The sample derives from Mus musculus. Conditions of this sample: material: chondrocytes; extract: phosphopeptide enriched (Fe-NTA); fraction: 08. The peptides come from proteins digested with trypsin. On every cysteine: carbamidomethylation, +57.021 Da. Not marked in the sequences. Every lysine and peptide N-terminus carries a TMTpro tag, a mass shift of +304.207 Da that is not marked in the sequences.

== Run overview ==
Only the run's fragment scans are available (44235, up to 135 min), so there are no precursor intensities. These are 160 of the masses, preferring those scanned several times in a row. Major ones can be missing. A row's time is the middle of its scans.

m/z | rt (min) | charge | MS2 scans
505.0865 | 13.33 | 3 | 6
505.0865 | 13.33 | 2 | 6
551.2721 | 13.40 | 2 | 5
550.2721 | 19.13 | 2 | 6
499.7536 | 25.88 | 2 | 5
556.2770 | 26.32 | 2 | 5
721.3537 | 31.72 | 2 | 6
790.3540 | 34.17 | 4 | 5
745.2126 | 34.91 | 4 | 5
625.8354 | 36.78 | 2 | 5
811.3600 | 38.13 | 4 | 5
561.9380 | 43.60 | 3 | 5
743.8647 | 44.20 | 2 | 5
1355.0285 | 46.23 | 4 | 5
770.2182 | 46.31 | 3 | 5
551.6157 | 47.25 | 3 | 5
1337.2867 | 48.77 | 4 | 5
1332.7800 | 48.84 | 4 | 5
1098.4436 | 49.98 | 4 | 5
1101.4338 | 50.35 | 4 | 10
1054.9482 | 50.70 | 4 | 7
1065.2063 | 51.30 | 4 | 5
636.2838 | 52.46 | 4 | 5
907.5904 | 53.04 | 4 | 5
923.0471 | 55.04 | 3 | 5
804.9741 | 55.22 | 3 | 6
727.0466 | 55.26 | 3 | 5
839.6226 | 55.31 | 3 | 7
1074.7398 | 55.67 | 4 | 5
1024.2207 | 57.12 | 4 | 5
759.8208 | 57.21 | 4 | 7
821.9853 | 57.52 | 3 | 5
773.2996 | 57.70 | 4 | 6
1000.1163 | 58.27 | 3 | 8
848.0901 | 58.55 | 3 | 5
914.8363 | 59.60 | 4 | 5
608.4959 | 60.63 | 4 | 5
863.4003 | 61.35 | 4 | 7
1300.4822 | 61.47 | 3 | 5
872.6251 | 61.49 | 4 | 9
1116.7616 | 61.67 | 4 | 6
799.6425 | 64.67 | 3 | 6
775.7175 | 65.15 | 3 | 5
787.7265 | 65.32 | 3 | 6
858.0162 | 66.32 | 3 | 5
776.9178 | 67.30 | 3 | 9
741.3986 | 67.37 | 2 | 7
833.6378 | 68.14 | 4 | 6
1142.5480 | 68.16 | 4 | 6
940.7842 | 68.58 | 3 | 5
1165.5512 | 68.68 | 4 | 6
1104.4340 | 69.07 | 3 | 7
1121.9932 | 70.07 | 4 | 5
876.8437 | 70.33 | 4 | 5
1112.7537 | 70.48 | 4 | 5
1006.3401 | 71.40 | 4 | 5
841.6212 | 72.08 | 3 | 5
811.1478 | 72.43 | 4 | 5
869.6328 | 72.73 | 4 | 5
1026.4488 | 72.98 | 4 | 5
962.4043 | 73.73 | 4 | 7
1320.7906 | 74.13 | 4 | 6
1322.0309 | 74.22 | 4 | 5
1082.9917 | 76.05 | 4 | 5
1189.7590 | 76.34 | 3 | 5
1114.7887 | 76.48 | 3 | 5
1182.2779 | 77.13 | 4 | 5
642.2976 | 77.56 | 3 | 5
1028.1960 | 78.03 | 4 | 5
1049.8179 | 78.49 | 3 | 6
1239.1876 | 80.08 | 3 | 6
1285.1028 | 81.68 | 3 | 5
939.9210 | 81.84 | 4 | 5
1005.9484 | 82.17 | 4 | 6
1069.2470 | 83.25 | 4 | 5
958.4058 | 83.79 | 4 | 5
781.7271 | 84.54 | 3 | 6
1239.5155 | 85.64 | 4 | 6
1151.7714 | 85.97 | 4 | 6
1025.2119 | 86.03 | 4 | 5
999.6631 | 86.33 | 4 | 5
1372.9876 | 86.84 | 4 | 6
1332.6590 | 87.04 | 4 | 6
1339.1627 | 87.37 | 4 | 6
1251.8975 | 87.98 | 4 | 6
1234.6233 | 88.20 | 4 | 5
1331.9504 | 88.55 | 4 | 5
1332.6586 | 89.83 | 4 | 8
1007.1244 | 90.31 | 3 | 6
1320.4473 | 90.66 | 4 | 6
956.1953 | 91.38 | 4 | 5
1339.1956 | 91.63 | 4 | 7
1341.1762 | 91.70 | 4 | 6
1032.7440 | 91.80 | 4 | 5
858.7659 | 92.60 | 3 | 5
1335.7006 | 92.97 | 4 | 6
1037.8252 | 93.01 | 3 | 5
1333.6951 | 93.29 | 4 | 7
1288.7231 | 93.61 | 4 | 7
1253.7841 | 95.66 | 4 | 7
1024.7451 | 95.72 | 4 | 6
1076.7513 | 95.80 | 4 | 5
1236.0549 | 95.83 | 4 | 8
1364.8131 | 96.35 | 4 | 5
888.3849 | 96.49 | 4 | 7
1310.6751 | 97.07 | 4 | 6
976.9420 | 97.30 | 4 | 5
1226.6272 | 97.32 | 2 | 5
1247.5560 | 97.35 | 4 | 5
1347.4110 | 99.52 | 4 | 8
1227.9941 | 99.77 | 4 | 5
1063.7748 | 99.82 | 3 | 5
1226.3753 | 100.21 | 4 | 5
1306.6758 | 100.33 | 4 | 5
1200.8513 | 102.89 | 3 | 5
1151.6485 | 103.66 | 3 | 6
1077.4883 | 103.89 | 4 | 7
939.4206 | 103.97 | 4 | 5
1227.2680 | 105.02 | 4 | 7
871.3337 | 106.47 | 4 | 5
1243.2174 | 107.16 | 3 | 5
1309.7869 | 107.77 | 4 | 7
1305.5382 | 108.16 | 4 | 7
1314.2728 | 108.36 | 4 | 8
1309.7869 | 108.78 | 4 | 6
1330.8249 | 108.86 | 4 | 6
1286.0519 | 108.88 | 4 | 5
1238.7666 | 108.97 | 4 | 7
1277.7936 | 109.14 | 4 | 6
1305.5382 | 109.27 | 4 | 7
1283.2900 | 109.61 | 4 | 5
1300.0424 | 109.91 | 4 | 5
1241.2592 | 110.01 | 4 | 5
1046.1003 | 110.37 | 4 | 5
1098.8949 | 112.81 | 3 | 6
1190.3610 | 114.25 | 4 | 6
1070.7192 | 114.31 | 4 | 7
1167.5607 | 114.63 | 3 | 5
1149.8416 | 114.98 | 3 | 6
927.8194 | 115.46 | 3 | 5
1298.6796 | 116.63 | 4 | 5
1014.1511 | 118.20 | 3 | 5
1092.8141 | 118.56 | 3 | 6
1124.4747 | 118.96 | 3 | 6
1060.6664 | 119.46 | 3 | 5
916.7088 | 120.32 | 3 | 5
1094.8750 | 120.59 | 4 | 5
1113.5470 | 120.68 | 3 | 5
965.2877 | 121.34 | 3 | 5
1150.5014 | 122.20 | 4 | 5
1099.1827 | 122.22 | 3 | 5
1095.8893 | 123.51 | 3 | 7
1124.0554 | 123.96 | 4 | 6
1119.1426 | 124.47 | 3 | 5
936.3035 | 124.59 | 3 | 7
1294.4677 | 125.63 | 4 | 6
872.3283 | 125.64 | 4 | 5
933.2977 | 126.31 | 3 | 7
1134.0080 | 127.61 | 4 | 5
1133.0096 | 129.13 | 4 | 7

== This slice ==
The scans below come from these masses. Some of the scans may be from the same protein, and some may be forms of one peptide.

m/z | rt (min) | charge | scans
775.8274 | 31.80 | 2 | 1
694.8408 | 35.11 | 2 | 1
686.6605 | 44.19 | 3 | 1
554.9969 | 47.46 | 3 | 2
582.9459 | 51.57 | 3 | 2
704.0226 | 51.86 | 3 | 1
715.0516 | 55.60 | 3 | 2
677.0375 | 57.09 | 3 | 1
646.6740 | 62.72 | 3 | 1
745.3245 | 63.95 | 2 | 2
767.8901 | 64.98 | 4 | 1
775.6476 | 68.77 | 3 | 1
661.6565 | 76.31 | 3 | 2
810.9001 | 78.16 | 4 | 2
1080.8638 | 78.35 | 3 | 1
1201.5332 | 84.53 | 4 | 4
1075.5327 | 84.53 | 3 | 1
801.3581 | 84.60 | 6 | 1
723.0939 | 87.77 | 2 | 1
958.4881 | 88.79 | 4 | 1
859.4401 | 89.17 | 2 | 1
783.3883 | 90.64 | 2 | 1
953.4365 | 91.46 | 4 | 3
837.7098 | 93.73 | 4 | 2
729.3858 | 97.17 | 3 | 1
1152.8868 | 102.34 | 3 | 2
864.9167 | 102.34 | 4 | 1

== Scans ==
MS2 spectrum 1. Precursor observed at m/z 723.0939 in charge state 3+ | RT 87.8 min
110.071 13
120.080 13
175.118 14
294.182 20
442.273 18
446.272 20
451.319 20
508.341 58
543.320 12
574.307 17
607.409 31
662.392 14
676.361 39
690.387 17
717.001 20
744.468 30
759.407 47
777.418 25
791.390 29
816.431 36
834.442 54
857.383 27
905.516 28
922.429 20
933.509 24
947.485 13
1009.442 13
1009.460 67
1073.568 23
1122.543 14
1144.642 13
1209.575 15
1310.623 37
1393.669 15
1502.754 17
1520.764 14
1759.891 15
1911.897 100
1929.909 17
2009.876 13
Possible sequences:
#1 SICLLGSLQFHRK (0.70)
From: Regulator of G-protein signaling 7-binding protein (Rgs7bp, Q8BQP9), if the peptide is right
Annotated peaks: immonium H at 110.07, immonium F at 120.08, y4 2+ at 446.27, y1 at 451.32, y2 at 607.41, y3 at 744.47

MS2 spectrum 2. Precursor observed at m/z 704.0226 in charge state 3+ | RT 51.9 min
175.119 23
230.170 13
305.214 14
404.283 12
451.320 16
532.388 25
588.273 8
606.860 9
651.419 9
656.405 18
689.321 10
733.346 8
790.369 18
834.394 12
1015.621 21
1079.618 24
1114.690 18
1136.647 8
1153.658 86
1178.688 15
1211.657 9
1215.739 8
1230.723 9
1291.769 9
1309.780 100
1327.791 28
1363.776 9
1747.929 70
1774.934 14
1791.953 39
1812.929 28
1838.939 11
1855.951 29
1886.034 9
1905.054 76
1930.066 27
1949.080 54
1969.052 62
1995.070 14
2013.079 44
Possible sequences:
#1 RVM(ox)TVTAVTTTATS(ph)DR (0.40)
#2 RVM(ox)TVTAVTTT(ph)ATSDR (0.15)
#3 RVM(ox)TVTAVTT(ph)TATSDR (0.15)
#4 RVM(ox)TVTAVTTTAT(ph)SDR (0.10)
The doubt is over which residue is modified.
From: Hepatoma-derived growth factor-related protein 2 (Hdgfl2, Q3UMU9), if the peptide is right
Annotated peaks for the first candidate: y1 at 175.12, whole tag at 305.21, a2 at 532.39, y7-H3PO4 at 733.35, y8-H3PO4 at 834.39, b7-CH4SO at 1015.62, b7 at 1079.62, b8-CH4SO at 1114.69, b8 at 1178.69, b9-CH4SO at 1215.74, b10-NH3 at 1363.78

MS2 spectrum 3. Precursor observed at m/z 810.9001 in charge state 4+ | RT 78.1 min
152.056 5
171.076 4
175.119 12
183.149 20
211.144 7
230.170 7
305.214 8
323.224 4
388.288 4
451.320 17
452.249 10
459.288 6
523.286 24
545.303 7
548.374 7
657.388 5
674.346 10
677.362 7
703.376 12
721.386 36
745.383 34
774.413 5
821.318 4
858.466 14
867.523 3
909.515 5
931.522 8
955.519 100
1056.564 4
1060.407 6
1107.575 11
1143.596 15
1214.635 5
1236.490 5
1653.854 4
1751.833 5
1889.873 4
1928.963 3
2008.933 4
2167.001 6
Possible sequences:
#1 M(ox)APTPIPTRS(ph)PSDSSTASTPIAEQIER (0.70)
#2 M(ox)APTPIPTRSPS(ph)DSSTASTPIAEQIER (0.10)
#3 M(ox)APTPIPT(ph)RSPSDSSTASTPIAEQIER (0.10)
The doubt is over which residue is modified.
From: Drebrin (Dbn1, Q9QXS6)
Annotated peaks for the first candidate: y1 at 175.12, int PI-CO at 183.15, int PI at 211.14, whole tag at 305.21, b1 at 452.25, b2-CH4SO at 459.29, b2 at 523.29, y4 at 545.30, b4-CH4SO at 657.39, y5 at 674.35, b4-H2O at 703.38, b4 at 721.39, y6 at 745.38, y7 at 858.47, b6-CH4SO at 867.52, b6 at 931.52, y8 at 955.52, y9 at 1056.56, y10 at 1143.60, y11 at 1214.64, b13-H3PO4 at 1653.85, b13 at 1751.83, b16-H3PO4 at 1928.96, b16-H2O at 2008.93, b18-H2O at 2167.00

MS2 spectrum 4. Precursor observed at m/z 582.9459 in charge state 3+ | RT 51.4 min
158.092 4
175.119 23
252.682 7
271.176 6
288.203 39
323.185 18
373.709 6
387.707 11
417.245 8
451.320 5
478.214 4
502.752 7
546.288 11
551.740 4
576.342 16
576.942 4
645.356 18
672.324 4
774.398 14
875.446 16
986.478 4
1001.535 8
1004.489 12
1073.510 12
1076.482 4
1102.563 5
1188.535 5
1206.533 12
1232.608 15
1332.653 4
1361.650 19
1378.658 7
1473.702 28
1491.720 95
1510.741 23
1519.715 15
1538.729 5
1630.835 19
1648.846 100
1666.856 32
Possible sequences:
#1 RDSET(ph)EVEELR (0.80)
#2 RDS(ph)ETEVEELR (0.20)
The doubt is over which residue is modified.
From: Oxidation resistance protein 1 (Oxr1, E9Q0A7)
Annotated peaks for the first candidate: y1-NH3 at 158.09, y1 at 175.12, y2-NH3 at 271.18, y2 at 288.20, y5 2+ at 323.19, y6 2+ at 387.71, y3 at 417.25, y7 2+ at 478.21, b6-H3PO4 2+ at 502.75, y4 at 546.29, b6 2+ at 551.74, b2 at 576.34, prec-H2O 3+ at 576.94, y5 at 645.36, y6 at 774.40, b5-H3PO4 at 875.45, y8-H3PO4 at 986.48, b6-H3PO4 at 1004.49, y9-H3PO4 at 1073.51, y10-H3PO4 at 1188.54, b8-H3PO4 at 1232.61, b9-H3PO4 at 1361.65

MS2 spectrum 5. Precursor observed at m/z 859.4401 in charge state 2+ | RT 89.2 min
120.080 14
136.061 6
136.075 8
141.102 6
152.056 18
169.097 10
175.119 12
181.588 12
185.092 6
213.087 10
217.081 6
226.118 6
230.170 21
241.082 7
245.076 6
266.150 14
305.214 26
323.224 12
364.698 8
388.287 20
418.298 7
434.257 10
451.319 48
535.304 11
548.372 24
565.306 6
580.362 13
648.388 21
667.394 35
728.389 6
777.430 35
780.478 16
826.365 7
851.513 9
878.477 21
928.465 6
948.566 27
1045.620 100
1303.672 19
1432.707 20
Possible sequences: not identified

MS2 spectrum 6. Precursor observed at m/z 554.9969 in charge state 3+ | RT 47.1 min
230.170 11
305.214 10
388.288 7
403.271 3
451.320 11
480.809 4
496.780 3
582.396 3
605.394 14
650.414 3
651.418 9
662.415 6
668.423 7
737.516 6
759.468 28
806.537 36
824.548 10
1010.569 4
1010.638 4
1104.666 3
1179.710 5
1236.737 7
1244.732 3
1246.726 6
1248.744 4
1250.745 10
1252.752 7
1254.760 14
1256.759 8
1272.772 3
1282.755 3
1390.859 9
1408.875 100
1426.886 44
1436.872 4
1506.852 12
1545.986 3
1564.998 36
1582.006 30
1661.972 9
Possible sequences:
#1 KS(ph)PGPGK (0.65)
#2 KS(ph)PGGPK (0.25)
The fragments do not clearly separate these candidates.
Annotated peaks for the first candidate: whole tag at 305.21, y1 at 451.32, b4-H3PO4 2+ at 480.81, y3 at 605.39, y4 at 662.42, b1 at 737.52, y5 at 759.47, b2-H3PO4 at 806.54

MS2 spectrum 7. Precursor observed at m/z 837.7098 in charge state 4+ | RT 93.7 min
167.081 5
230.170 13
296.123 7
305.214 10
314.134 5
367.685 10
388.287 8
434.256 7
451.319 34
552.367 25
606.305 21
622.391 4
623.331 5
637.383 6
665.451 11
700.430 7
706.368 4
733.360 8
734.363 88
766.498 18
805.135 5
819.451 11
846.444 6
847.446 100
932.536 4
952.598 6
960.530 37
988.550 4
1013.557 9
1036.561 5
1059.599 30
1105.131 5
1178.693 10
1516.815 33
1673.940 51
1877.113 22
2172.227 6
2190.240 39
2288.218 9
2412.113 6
Possible sequences:
#1 EGDQLIVPSEPTKS(ph)PESVTLTK (0.85)
#2 EGDQLIVPSEPT(ph)KSPESVTLTK (0.10)
The doubt is over which residue is modified.
From: DNA ligase 1 (Lig1, P37913)
Annotated peaks for the first candidate: int PSE-H2O at 296.12, whole tag at 305.21, int PSE at 314.13, b1 at 434.26, y1 at 451.32, y2 at 552.37, b3 at 606.31, y3 at 665.45, a4 at 706.37, b4 at 734.36, y4 at 766.50, a5 at 819.45, b5 at 847.45, a6 at 932.54, y6 at 952.60, b6 at 960.53, y12 2+ at 988.55, b7 at 1059.60, y8 at 1178.69

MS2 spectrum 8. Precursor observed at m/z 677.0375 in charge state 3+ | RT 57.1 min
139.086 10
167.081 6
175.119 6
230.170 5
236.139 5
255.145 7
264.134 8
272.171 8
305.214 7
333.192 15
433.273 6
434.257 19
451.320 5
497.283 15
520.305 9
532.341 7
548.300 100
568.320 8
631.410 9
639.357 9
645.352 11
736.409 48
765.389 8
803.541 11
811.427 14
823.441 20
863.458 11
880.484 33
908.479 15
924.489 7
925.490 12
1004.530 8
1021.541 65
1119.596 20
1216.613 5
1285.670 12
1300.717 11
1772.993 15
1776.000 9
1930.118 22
Possible sequences:
#1 QVVPESDS(ph)PVKR (0.50)
#2 QVVPES(ph)DSPVKR (0.20)
The doubt is over which residue is modified.
From: DNA ligase 1 (Lig1, P37913), if the peptide is right
Annotated peaks for the first candidate: y1 at 175.12, whole tag at 305.21, b1 at 433.27, b2 at 532.34, b3 at 631.41, y4 at 803.54, y9-H3PO4 at 1300.72

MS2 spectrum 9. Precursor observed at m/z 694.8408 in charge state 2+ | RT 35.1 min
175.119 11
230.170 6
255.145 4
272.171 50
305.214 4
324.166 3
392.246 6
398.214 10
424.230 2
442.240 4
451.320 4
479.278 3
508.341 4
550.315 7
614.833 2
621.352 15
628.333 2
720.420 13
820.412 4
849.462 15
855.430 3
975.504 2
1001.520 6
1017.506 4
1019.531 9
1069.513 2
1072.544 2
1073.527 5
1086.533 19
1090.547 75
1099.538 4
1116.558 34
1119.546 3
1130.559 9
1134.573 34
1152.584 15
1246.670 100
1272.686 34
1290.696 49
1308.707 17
Possible sequences:
#1 SSAAVETS(ph)PR (0.98)
From: Pleckstrin homology domain-containing family G member 3 (Plekhg3, Q4VAC9)
Annotated peaks: y1 at 175.12, y2-NH3 at 255.15, y2 at 272.17, whole tag at 305.21, b1 at 392.25, y4-H3PO4 at 442.24, b2 at 479.28, b3 at 550.32, b4 at 621.35, b5 at 720.42, b6 at 849.46, b8-H3PO4 at 1019.53

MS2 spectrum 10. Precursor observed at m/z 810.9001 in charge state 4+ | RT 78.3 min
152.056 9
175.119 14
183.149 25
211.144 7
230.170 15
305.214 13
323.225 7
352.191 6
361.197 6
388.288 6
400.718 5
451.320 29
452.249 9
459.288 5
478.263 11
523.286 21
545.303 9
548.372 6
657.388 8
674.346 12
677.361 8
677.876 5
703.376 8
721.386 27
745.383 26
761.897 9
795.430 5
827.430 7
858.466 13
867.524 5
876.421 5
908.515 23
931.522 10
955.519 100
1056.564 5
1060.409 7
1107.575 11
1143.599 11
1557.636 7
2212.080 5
Possible sequences:
#1 M(ox)APTPIPTRS(ph)PSDSSTASTPIAEQIER (0.85)
#2 M(ox)APTPIPT(ph)RSPSDSSTASTPIAEQIER (0.10)
The doubt is over which residue is modified.
From: Drebrin (Dbn1, Q9QXS6)
Annotated peaks for the first candidate: y1 at 175.12, int PI-CO at 183.15, int PI at 211.14, whole tag at 305.21, b1 at 452.25, b2-CH4SO at 459.29, y8 2+ at 478.26, b2 at 523.29, y4 at 545.30, b4-CH4SO at 657.39, y5 at 674.35, b10-H3PO4 2+ at 677.88, b4-H2O at 703.38, b4 at 721.39, y6 at 745.38, b13-H3PO4 2+ at 827.43, y7 at 858.47, b6-CH4SO at 867.52, b13 2+ at 876.42, b6 at 931.52, y8 at 955.52, y9 at 1056.56, y10 at 1143.60, y21-H3PO4 at 2212.08

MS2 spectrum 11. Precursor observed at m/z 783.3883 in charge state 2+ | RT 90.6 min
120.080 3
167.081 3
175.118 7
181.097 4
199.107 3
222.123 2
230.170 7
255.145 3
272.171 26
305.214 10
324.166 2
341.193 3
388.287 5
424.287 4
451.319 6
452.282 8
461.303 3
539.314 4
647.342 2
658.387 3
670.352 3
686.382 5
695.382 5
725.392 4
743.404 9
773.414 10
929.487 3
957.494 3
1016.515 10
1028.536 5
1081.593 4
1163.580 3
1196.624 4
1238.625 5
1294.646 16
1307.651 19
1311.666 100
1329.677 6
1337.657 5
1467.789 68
Possible sequences:
#1 FSFSPSAVS(ph)PR (0.99)
From: Pleckstrin homology domain-containing family G member 3 (Plekhg3, Q4VAC9)
Annotated peaks: immonium F at 120.08, y1 at 175.12, y2-NH3 at 255.15, y2 at 272.17, whole tag at 305.21, y3-H3PO4 at 341.19, a1 at 424.29, b1 at 452.28, b2 at 539.31, a3 at 658.39, b3 at 686.38, y7-H3PO4 at 695.38, b4 at 773.41, y9-H3PO4 at 929.49, b6 at 957.49, y10-H3PO4 at 1016.52, b7 at 1028.54, b9-H3PO4 at 1196.62

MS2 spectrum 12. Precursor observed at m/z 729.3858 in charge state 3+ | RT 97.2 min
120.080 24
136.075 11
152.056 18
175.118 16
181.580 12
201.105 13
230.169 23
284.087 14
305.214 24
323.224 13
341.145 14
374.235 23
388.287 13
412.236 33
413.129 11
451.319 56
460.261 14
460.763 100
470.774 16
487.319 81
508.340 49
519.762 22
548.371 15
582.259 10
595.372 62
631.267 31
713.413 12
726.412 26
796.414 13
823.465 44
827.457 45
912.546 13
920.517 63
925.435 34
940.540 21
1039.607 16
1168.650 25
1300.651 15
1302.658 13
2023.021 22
Possible sequences:
#1 S(ph)LPENIVEPPMSGK (0.99)
From: Pleckstrin homology domain-containing family G member 3 (Plekhg3, Q4VAC9)
Annotated peaks: whole tag at 305.21, int PEN at 341.15, y5 2+ at 412.24, y1 at 451.32, y6 2+ at 460.76, b2-H3PO4 at 487.32, y2 at 508.34, y3 at 595.37, b4-H3PO4 at 713.41, y4 at 726.41, y5 at 823.47, b5-H3PO4 at 827.46, y6 at 920.52, b5 at 925.44, b6-H3PO4 at 940.54, b7-H3PO4 at 1039.61, b8-H3PO4 at 1168.65

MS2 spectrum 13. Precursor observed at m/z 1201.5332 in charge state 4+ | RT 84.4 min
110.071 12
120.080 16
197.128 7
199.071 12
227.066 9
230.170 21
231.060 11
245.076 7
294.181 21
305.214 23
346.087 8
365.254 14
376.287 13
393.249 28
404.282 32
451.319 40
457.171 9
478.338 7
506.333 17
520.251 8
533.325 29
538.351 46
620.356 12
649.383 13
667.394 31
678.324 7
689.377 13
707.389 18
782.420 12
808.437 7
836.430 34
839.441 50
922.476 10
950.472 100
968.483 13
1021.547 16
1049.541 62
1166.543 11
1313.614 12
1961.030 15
Possible sequences:
#1 VESSENVPSPTHPPVVINAADDDEDDDDQFS(ph)EEGDESK (0.70)
#2 VESSENVPS(ph)PTHPPVVINAADDDEDDDDQFSEEGDESK (0.15)
The doubt is over which residue is modified.
From: Zinc finger CCCH domain-containing protein 11A (Zc3h11a, Q6NZF1)
Annotated peaks for the first candidate: immonium H at 110.07, immonium F at 120.08, int VP at 197.13, int DE-H2O at 227.07, int DD at 231.06, int DE at 245.08, int PPV at 294.18, whole tag at 305.21, int DDD at 346.09, a1 at 376.29, int PPVV at 393.25, b1 at 404.28, y1 at 451.32, int PPVVI at 506.33, int PSPTH at 520.25, b2 at 533.33, y2 at 538.35, b3 at 620.36, y3-H2O at 649.38, y3 at 667.39, b4-H2O at 689.38, b4 at 707.39, y4 at 782.42, a5 at 808.44, b5 at 836.43, y5 at 839.44, b15-H2O 2+ at 922.48, b6 at 950.47, y6 at 968.48, a7 at 1021.55, b7 at 1049.54, y8-H3PO4 at 1166.54, y9-H3PO4 at 1313.61, b16 at 1961.03

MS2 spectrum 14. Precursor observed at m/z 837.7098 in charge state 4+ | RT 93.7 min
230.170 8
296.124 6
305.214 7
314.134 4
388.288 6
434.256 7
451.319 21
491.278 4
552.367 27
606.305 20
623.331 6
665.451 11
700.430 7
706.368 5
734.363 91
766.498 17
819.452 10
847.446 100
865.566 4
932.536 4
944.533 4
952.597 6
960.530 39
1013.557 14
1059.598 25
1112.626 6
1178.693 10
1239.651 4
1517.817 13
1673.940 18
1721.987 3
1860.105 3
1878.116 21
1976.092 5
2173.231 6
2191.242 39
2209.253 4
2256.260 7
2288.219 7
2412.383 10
The same precursor as scan 7 and at about the same time. Recurring here: scan 7's b6, b7, y1, y2, y3, y4, y6 and y8.
Possible sequences:
#1 EGDQLIVPSEPTKS(ph)PESVTLTK (0.85)
#2 EGDQLIVPSEPT(ph)KSPESVTLTK (0.10)
The doubt is over which residue is modified.
From: DNA ligase 1 (Lig1, P37913)
Annotated peaks for the first candidate: int PSE-H2O at 296.12, whole tag at 305.21, int PSE at 314.13, b1 at 434.26, y1 at 451.32, b2 at 491.28, y2 at 552.37, b3 at 606.31, y3 at 665.45, a4 at 706.37, b4 at 734.36, y4 at 766.50, a5 at 819.45, b5 at 847.45, y5 at 865.57, a6 at 932.54, int PSEPTK at 944.53, y6 at 952.60, b6 at 960.53, b7 at 1059.60, y8 at 1178.69, y12-H3PO4 at 1878.12, y12 at 1976.09, y15-H3PO4 at 2191.24

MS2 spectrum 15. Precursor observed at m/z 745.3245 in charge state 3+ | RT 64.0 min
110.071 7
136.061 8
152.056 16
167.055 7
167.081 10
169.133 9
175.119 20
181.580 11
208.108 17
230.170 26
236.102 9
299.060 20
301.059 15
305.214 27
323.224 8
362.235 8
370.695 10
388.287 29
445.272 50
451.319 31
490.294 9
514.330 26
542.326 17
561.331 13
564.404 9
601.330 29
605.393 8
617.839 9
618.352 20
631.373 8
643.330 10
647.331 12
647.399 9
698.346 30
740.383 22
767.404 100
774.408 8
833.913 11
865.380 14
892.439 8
Possible sequences:
#1 GGAAGSS(ph)PEQTS(ph)PPGGAWR (0.55)
#2 GGAAGS(ph)SPEQTS(ph)PPGGAWR (0.15)
#3 GGAAGSS(ph)PEQT(ph)SPPGGAWR (0.05)
The doubt is over which residue is modified.
From: non-specific serine/threonine protein kinase (Mapkapk2, A0A4P3APB9), if the peptide is right
Annotated peaks for the first candidate: y1 at 175.12, y3-NH3 2+ at 208.11, whole tag at 305.21, b1 at 362.24, y7 2+ at 370.70, b3 at 490.29, b4 at 561.33, b5 at 618.35, y6 at 643.33, y7 at 740.38, b7-H3PO4 at 774.41

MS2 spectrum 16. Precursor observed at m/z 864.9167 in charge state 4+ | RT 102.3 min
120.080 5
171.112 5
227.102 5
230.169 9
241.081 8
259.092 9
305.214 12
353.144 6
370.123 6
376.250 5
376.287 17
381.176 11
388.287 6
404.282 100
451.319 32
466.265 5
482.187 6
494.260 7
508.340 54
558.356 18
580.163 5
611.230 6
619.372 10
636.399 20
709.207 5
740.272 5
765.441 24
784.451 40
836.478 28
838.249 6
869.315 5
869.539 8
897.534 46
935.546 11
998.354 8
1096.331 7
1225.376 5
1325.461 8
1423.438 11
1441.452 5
Possible sequences:
#1 VPGPELPGS(ph)EEEEEEEESLAVAEQGK (0.45)
#2 VPGPELPGSEEEEEEEES(ph)LAVAEQGK (0.40)
The doubt is over which residue is modified.
From: Pleckstrin homology domain-containing family G member 3 (Plekhg3, Q4VAC9)
Annotated peaks for the first candidate: int AV at 171.11, int PE at 227.10, int EE-H2O at 241.08, int EE at 259.09, whole tag at 305.21, a1 at 376.29, int PGPE at 381.18, b1 at 404.28, y1 at 451.32, int PGPEL at 494.26, y2 at 508.34, b3 at 558.36, int PGS(ph)EE at 580.16, y3-NH3 at 619.37, y3 at 636.40, int PGS(ph)EEE at 709.21, y4 at 765.44, b5 at 784.45, y5 at 836.48, a6 at 869.54, b6 at 897.53, y6 at 935.55

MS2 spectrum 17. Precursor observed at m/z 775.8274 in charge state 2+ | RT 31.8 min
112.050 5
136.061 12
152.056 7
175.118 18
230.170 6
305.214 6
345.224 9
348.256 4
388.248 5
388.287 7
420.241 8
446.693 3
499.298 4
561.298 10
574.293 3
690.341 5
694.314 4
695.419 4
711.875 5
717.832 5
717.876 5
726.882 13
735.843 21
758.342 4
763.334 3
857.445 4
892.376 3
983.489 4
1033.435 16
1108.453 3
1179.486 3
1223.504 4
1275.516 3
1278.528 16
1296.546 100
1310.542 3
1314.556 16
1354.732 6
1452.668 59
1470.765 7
Possible sequences:
#1 DCNS(ph)ESEAVR (0.99)
From: Uncharacterized protein KIAA0232 (Kiaa0232, Q80U59)
Annotated peaks: y1 at 175.12, whole tag at 305.21, y3 at 345.22, b1 at 420.24, y5 at 561.30, y6 at 690.34, b3 at 694.31, b4-H3PO4 at 763.33, b5-H3PO4 at 892.38, y9-H3PO4 at 1033.44, b7-H3PO4 at 1108.45, b8-H3PO4 at 1179.49

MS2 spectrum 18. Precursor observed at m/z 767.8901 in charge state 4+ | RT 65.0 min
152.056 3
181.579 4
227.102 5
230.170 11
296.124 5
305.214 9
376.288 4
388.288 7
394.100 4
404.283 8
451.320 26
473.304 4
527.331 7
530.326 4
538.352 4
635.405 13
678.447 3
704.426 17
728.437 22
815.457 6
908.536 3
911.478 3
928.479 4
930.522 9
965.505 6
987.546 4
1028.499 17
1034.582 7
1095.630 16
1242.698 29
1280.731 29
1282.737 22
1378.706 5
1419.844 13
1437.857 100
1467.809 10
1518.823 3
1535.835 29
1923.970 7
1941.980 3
Possible sequences:
#1 KENDFPQSGQDSVPES(ph)PSK (0.99)
From: NUAK family SNF1-like kinase 1 (Nuak1, Q641K5)
Annotated peaks: whole tag at 305.21, int PES(ph) at 394.10, y1 at 451.32, y2 at 538.35, y3 at 635.41, y4-H3PO4 at 704.43, y6-H3PO4 at 930.52, y6 at 1028.50, b4 at 1095.63, b5 at 1242.70, b7 at 1467.81, b12-H2O at 1923.97, b12 at 1941.98

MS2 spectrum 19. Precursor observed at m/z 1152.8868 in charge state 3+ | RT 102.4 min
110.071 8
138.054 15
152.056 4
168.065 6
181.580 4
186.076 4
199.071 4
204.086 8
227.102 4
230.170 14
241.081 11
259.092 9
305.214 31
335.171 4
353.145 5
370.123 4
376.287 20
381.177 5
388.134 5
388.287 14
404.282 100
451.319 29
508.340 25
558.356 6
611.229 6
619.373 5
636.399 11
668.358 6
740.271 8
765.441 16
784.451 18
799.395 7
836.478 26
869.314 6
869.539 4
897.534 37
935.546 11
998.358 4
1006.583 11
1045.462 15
Possible sequences:
#1 VPGPELPGSEEEEEEEES(ph)LAVAEQGK (0.55)
#2 VPGPELPGS(ph)EEEEEEEESLAVAEQGK (0.35)
The doubt is over which residue is modified.
From: Pleckstrin homology domain-containing family G member 3 (Plekhg3, Q4VAC9)
Annotated peaks for the first candidate: int PE at 227.10, int EE-H2O at 241.08, int EE at 259.09, whole tag at 305.21, int EEE-H2O at 370.12, a1 at 376.29, int PGPE at 381.18, int EEE at 388.13, b1 at 404.28, y1 at 451.32, y2 at 508.34, b3 at 558.36, y3-NH3 at 619.37, y3 at 636.40, y4 at 765.44, b5 at 784.45, y5 at 836.48, a6 at 869.54, b6 at 897.53, y6 at 935.55, y7 at 1006.58

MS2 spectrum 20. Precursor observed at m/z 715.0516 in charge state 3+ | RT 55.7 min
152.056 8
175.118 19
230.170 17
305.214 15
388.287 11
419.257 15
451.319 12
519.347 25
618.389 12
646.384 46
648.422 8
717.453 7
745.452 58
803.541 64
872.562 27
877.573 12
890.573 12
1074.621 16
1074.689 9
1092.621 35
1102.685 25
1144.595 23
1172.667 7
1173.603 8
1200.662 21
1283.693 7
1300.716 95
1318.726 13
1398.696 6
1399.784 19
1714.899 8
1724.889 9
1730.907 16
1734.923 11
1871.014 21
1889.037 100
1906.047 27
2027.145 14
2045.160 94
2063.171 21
Possible sequences:
#1 NQVVPESDS(ph)PVKR (0.95)
From: DNA ligase 1 (Lig1, P37913)
Annotated peaks: y1 at 175.12, whole tag at 305.21, b1 at 419.26, a3 at 618.39, b3 at 646.38, a4 at 717.45, b4 at 745.45, y4 at 803.54, y5-H3PO4 at 872.56, y7-H3PO4 at 1074.62, b8 at 1173.60, y9-H3PO4 at 1300.72, y9 at 1398.70, y10-H3PO4 at 1399.78, y12 at 1724.89

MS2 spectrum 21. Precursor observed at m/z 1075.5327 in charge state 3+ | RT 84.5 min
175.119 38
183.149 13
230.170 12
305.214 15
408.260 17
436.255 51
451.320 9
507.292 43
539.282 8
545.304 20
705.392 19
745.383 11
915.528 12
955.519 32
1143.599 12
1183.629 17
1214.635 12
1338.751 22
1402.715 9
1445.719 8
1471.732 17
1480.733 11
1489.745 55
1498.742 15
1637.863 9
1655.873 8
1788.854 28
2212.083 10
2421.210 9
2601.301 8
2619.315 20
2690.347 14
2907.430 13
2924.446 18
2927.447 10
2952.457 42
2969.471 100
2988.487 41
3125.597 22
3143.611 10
Compared with scan 10, the neutral mass is about 16.00 Da lighter. The peaks in common include that scan's y1, y4, y6, y8 and y10. Moved by the same mass: scan 10's b1 to 436.26, b2 to 507.29, b4 to 705.39, b6 to 915.53.
Possible sequences:
#1 MAPTPIPTRS(ph)PSDSSTASTPIAEQIER (0.90)
#2 MAPTPIPT(ph)RSPSDSSTASTPIAEQIER (0.05)
The doubt is over which residue is modified.
From: Drebrin (Dbn1, Q9QXS6)
Annotated peaks for the first candidate: y1 at 175.12, whole tag at 305.21, a1 at 408.26, b1 at 436.26, b2 at 507.29, int PIAEQ at 539.28, y4 at 545.30, b4 at 705.39, y6 at 745.38, b6 at 915.53, y8 at 955.52, y10 at 1143.60, y11 at 1214.64, b10-H3PO4 at 1338.75, y13 at 1402.72, y14-H2O at 1471.73, y14 at 1489.75, b13-H3PO4 at 1637.86, y17 at 1788.85, y21-H3PO4 at 2212.08

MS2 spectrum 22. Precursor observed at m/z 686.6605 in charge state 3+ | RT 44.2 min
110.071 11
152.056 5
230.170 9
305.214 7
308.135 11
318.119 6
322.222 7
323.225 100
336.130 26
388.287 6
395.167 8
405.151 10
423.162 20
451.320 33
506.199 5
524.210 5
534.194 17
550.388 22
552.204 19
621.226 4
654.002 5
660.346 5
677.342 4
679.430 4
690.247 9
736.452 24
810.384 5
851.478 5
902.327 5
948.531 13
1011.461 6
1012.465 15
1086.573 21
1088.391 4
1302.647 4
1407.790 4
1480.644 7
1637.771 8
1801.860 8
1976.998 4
Possible sequences:
#1 M(ox)S(ph)DS(ph)GPWLPGVK (0.40)
From: Ubiquitin-conjugating enzyme E2 variant 1 (Ube2v1, B7ZBY7), if the peptide is right
Annotated peaks: whole tag at 305.21, y1 at 451.32, y2 at 550.39, prec-H3PO4 3+ at 654.00

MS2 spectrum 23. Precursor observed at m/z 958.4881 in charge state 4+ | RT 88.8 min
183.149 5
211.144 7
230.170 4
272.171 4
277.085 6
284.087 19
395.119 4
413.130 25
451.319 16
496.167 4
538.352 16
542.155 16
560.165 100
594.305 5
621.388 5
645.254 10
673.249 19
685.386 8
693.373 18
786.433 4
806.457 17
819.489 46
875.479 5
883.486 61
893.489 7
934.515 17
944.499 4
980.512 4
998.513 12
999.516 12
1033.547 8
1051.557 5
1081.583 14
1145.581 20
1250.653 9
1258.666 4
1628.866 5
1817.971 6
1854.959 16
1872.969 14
Possible sequences:
#1 DSSVLSSAQAASEPLLPEGSGPSSS(ph)QTATKPR (0.15)
#2 DSSVLSSAQAASEPLLPEGS(ph)GPSSSQTATKPR (0.15)
#3 DSSVLSSAQAASEPLLPEGSGPS(ph)SSQTATKPR (0.15)
#4 DSSVLSSAQAASEPLLPEGSGPSS(ph)SQTATKPR (0.15)
The doubt is over which residue is modified.
From: Zinc finger CCCH domain-containing protein 11A (Zc3h11a, Q6NZF1), if the peptide is right
Annotated peaks for the first candidate: y2 at 272.17, b3 at 594.31, b4 at 693.37, b5 at 806.46, b6-H2O at 875.48, b6 at 893.49, b7 at 980.51, b8-H2O at 1033.55, b8 at 1051.56, b10 at 1250.65, y16-H3PO4 at 1872.97

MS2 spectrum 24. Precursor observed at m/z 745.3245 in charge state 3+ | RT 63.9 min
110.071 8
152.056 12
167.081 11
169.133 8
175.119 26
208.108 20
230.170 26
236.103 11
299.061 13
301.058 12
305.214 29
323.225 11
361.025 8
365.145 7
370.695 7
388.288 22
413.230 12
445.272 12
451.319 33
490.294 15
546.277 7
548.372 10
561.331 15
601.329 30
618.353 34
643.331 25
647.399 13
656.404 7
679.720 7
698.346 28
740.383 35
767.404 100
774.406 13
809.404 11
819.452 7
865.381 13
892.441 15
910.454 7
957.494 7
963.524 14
Possible sequences:
#1 GGAAGSS(ph)PEQTS(ph)PPGGAWR (0.75)
#2 GGAAGS(ph)SPEQTS(ph)PPGGAWR (0.25)
The doubt is over which residue is modified.
From: non-specific serine/threonine protein kinase (Mapkapk2, A0A4P3APB9)
Annotated peaks for the first candidate: y1 at 175.12, y3-NH3 2+ at 208.11, whole tag at 305.21, y7 2+ at 370.70, b3 at 490.29, y5 at 546.28, b4 at 561.33, b5 at 618.35, y6 at 643.33, y7 at 740.38, b7-H3PO4 at 774.41, y8-H3PO4 at 809.40, y9-H3PO4 at 910.45

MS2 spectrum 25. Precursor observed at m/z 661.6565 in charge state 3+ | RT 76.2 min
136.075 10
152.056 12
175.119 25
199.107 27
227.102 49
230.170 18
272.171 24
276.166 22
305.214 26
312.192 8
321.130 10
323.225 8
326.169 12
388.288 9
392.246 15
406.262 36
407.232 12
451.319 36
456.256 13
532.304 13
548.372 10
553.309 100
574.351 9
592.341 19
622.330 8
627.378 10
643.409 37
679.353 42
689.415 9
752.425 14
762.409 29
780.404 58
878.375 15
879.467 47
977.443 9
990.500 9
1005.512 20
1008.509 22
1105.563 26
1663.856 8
Possible sequences:
#1 TWSTPEVTGS(ph)PPSPR (0.99)
From: Rab9 effector protein with kelch motifs (Rabepk, Q8VCH5)
Annotated peaks: y1 at 175.12, int TP at 199.11, int PE at 227.10, y2 at 272.17, whole tag at 305.21, int PEV at 326.17, b1 at 406.26, y4 at 456.26, y5 at 553.31, b2 at 592.34, y6-H3PO4 at 622.33, y7-H3PO4 at 679.35, b4-H2O at 762.41, y8-H3PO4 at 780.40, y8 at 878.38, y9-H3PO4 at 879.47, y9 at 977.44, y10-H3PO4 at 1008.51, y11-H3PO4 at 1105.56

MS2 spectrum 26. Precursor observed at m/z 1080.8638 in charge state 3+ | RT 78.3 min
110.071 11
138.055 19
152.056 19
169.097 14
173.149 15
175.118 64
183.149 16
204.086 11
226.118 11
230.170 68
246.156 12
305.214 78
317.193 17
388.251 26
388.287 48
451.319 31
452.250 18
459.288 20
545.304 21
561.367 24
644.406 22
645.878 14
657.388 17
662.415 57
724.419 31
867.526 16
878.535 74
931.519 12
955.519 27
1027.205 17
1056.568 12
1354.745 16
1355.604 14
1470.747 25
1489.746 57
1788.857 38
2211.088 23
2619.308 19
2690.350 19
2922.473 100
The same neutral mass as scan 10, at another charge and at about the same time. The peaks in common include scan 10's b1, b6, y1, y4, y8 and y9.
Possible sequences:
#1 M(ox)APTPIPTRS(ph)PSDSSTASTPIAEQIER (0.85)
From: Drebrin (Dbn1, Q9QXS6)
Annotated peaks: y1 at 175.12, whole tag at 305.21, b1 at 452.25, b2-CH4SO at 459.29, y4 at 545.30, b4-CH4SO at 657.39, b6-CH4SO at 867.53, b6 at 931.52, y8 at 955.52, y9 at 1056.57, b10-H3PO4 at 1354.75, y14 at 1489.75, y17 at 1788.86

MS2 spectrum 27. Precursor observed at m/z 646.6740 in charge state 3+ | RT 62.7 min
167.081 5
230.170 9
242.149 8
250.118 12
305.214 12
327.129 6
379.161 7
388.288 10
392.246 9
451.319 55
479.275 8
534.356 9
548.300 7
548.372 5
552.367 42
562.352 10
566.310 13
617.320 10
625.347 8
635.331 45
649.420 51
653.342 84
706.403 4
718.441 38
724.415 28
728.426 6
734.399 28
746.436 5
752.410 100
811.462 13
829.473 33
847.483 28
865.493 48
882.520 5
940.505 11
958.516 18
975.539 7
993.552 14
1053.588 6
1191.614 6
Possible sequences:
#1 SSSSVLQES(ph)PTK (0.99)
From: Zinc finger CCCH domain-containing protein 11A (Zc3h11a, Q6NZF1)
Annotated peaks: int LQ at 242.15, whole tag at 305.21, b1 at 392.25, y1 at 451.32, b2 at 479.28, y2-H2O at 534.36, b3-H2O at 548.30, y2 at 552.37, b3 at 566.31, a4 at 625.35, b4-H2O at 635.33, y3 at 649.42, b4 at 653.34, y4-H3PO4 at 718.44, a5 at 724.42, b5-H2O at 734.40, b5 at 752.41, b6-H2O at 847.48, b6 at 865.49, b7-H2O at 975.54, b7 at 993.55, b9-H3PO4 at 1191.61

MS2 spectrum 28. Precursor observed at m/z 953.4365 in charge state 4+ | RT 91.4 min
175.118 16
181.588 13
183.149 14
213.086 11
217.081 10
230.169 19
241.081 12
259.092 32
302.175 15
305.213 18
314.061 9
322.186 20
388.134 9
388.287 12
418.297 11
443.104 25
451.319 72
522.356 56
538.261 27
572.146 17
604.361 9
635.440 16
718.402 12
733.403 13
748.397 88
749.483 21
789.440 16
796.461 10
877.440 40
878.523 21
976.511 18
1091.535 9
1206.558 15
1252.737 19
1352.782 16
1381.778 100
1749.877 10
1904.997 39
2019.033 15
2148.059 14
Possible sequences:
#1 LGEESKEPLS(ph)DEDEEDNDDVEPISEFR (0.99)
From: Methylosome subunit pICln (Clns1a, Q923F1)
Annotated peaks: y1 at 175.12, int ES at 217.08, int EE-H2O at 241.08, int EE at 259.09, whole tag at 305.21, y2 at 322.19, b1 at 418.30, y4 at 538.26, b3 at 604.36, b4 at 733.40, y6 at 748.40, b9 2+ at 796.46, y7 at 877.44, y8 at 976.51, y9 at 1091.54, y10 at 1206.56, b6 at 1252.74, b7 at 1381.78, b12-H3PO4 at 1905.00

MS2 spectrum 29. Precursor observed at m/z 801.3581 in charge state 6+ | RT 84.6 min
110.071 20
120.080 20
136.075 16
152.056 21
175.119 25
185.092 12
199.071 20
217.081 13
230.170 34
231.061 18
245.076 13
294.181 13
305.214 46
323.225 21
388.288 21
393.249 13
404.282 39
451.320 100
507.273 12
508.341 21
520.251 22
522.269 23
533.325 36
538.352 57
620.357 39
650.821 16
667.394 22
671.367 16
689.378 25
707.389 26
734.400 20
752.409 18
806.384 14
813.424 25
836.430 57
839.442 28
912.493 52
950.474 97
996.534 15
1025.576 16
Possible sequences:
#1 VESSENVPS(ph)PTHPPVVINAADDDEDDDDQFSEEGDESK (0.60)
#2 VESSENVPSPTHPPVVINAADDDEDDDDQFS(ph)EEGDESK (0.25)
#3 VESSENVPSPT(ph)HPPVVINAADDDEDDDDQFSEEGDESK (0.05)
The doubt is over which residue is modified.
From: Zinc finger CCCH domain-containing protein 11A (Zc3h11a, Q6NZF1)
Annotated peaks for the first candidate: immonium H at 110.07, immonium F at 120.08, int ES-H2O at 199.07, int ES at 217.08, int DD at 231.06, int DE at 245.08, int PPV at 294.18, whole tag at 305.21, int PPVV at 393.25, b1 at 404.28, y1 at 451.32, b2 at 533.33, y2 at 538.35, b3 at 620.36, y3 at 667.39, b4-H2O at 689.38, b4 at 707.39, b5 at 836.43, y5 at 839.44, b6 at 950.47

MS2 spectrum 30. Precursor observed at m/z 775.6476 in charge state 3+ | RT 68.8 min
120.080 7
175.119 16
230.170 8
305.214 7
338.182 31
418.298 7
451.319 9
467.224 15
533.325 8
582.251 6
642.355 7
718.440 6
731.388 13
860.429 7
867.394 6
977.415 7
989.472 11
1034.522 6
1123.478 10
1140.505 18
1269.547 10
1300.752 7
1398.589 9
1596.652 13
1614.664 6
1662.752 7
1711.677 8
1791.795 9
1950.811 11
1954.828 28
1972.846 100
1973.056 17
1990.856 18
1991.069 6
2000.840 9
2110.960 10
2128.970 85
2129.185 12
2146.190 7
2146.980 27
Possible sequences:
#1 LDS(ph)EEEFGS(ph)ERDEYR (0.99)
From: Chromodomain helicase DNA binding protein 3 (Chd3, B1AR17)
Annotated peaks: immonium F at 120.08, y1 at 175.12, whole tag at 305.21, y2 at 338.18, b1 at 418.30, y3 at 467.22, b2 at 533.33, y4 at 582.25, b4-H3PO4 at 731.39, b5-H3PO4 at 860.43, y6 at 867.39, b6-H3PO4 at 989.47, y9-H3PO4 at 1140.51, y10-H3PO4 at 1269.55, y11-H3PO4 at 1398.59

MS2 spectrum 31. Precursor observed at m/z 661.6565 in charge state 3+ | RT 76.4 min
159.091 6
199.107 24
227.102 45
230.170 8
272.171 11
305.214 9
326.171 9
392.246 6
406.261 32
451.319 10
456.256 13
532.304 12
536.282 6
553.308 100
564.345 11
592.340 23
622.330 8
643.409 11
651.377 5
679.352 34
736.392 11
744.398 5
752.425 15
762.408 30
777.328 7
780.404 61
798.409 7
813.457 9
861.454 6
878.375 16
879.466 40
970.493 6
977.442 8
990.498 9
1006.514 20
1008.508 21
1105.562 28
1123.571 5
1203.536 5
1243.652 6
Same precursor as scan 25 and at about the same time. Shared peaks include scan 25's b1, b2, y2, y4, y5, y8 and y9.
Possible sequences:
#1 TWSTPEVTGS(ph)PPSPR (0.99)
From: Rab9 effector protein with kelch motifs (Rabepk, Q8VCH5)
Annotated peaks: immonium W at 159.09, int TP at 199.11, int PE at 227.10, y2 at 272.17, whole tag at 305.21, int PEV at 326.17, b1 at 406.26, y4 at 456.26, y5-NH3 at 536.28, y5 at 553.31, a2 at 564.35, b2 at 592.34, y6-H3PO4 at 622.33, a3 at 651.38, y7-H3PO4 at 679.35, b4-H2O at 762.41, y7 at 777.33, y8-H3PO4 at 780.40, y8 at 878.38, y9-H3PO4 at 879.47, y9 at 977.44, b6 at 1006.51, y10-H3PO4 at 1008.51, y11-H3PO4 at 1105.56, y11 at 1203.54

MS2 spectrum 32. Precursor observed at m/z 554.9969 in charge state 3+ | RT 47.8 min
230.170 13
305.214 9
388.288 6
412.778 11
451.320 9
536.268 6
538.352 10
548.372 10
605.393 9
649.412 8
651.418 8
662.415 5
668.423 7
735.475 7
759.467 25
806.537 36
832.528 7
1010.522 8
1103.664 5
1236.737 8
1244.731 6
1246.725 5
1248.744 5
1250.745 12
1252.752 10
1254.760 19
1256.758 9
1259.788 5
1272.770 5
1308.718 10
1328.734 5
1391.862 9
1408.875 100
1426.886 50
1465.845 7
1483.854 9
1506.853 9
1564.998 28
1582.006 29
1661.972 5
Possible sequences:
#1 KS(ph)PGGPK (0.95)
From: Apoptosis inhibitor 5 (Api5, O35841)
Annotated peaks: whole tag at 305.21, y1 at 451.32, y2 at 548.37, y3 at 605.39, y4 at 662.42, y5 at 759.47, b2-H3PO4 at 806.54

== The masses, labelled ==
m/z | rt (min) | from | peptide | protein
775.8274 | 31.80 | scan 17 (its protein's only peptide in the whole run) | DCNS(ph)ESEAVR | Kiaa0232 (rests on one peptide)
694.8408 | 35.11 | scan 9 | SSAAVETS(ph)PR | Plekhg3
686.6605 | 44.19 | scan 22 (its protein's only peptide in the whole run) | M(ox)S(ph)DS(ph)GPWLPGVK (only a guess) | Ube2v1, if the peptide is right (rests on one peptide)
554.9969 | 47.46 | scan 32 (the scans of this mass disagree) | KS(ph)PGGPK | Api5
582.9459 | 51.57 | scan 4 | RDSET(ph)EVEELR (site uncertain) | Oxr1
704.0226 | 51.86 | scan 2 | RVM(ox)TVTAVTTTATS(ph)DR (only a guess) | Hdgfl2, if the peptide is right
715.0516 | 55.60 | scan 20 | NQVVPESDS(ph)PVKR | Lig1
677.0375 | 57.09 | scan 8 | QVVPESDS(ph)PVKR (uncertain) | Lig1, if the peptide is right
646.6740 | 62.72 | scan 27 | SSSSVLQES(ph)PTK | Zc3h11a
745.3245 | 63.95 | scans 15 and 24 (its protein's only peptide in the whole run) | GGAAGSS(ph)PEQTS(ph)PPGGAWR (site uncertain) | Mapkapk2 (rests on one peptide)
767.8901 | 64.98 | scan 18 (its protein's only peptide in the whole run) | KENDFPQSGQDSVPES(ph)PSK | Nuak1 (rests on one peptide)
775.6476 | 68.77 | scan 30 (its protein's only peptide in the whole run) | LDS(ph)EEEFGS(ph)ERDEYR | Chd3 (rests on one peptide)
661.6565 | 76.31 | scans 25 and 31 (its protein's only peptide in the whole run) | TWSTPEVTGS(ph)PPSPR | Rabepk (rests on one peptide)
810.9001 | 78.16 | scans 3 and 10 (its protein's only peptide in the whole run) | M(ox)APTPIPTRS(ph)PSDSSTASTPIAEQIER (site uncertain) | Dbn1 (rests on one peptide)
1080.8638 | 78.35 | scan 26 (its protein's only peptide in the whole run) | M(ox)APTPIPTRS(ph)PSDSSTASTPIAEQIER | Dbn1 (rests on one peptide)
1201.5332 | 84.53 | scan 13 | VESSENVPSPTHPPVVINAADDDEDDDDQFS(ph)EEGDESK (site uncertain) | Zc3h11a
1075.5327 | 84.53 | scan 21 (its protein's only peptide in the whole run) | MAPTPIPTRS(ph)PSDSSTASTPIAEQIER (site uncertain) | Dbn1 (rests on one peptide)
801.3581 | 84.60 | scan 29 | VESSENVPS(ph)PTHPPVVINAADDDEDDDDQFSEEGDESK (site uncertain) | Zc3h11a
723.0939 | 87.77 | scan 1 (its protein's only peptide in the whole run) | SICLLGSLQFHRK (uncertain) | Rgs7bp, if the peptide is right (rests on one peptide)
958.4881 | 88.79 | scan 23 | DSSVLSSAQAASEPLLPEGSGPSSS(ph)QTATKPR (only a guess) | Zc3h11a, if the peptide is right
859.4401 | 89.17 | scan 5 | unassigned | -
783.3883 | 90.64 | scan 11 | FSFSPSAVS(ph)PR | Plekhg3
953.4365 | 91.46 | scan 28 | LGEESKEPLS(ph)DEDEEDNDDVEPISEFR | Clns1a
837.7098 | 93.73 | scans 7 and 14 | EGDQLIVPSEPTKS(ph)PESVTLTK (site uncertain) | Lig1
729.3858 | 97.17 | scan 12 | S(ph)LPENIVEPPMSGK | Plekhg3
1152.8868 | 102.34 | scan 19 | VPGPELPGSEEEEEEEES(ph)LAVAEQGK (site uncertain) | Plekhg3
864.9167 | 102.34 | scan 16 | VPGPELPGS(ph)EEEEEEEESLAVAEQGK (site uncertain) | Plekhg3

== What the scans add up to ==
- Scans 7, 14 and 20: 2 peptides of DNA ligase 1 (Lig1, P37913). These scans cover residues 43-55 and 175-196 of its 916 residues. Scan 8 may belong here too.
- Scans 9, 11, 12, 16 and 19: 4 peptides of Pleckstrin homology domain-containing family G member 3 (Plekhg3, Q4VAC9). These scans cover residues 563-588, 1122-1131, 1133-1143 and 1201-1214 of its 1341 residues.
- Scans 13, 27 and 29: 2 peptides of Zinc finger CCCH domain-containing protein 11A (Zc3h11a, Q6NZF1). These scans cover residues 141-178 and 669-680 of its 792 residues. Scan 23 may belong here too.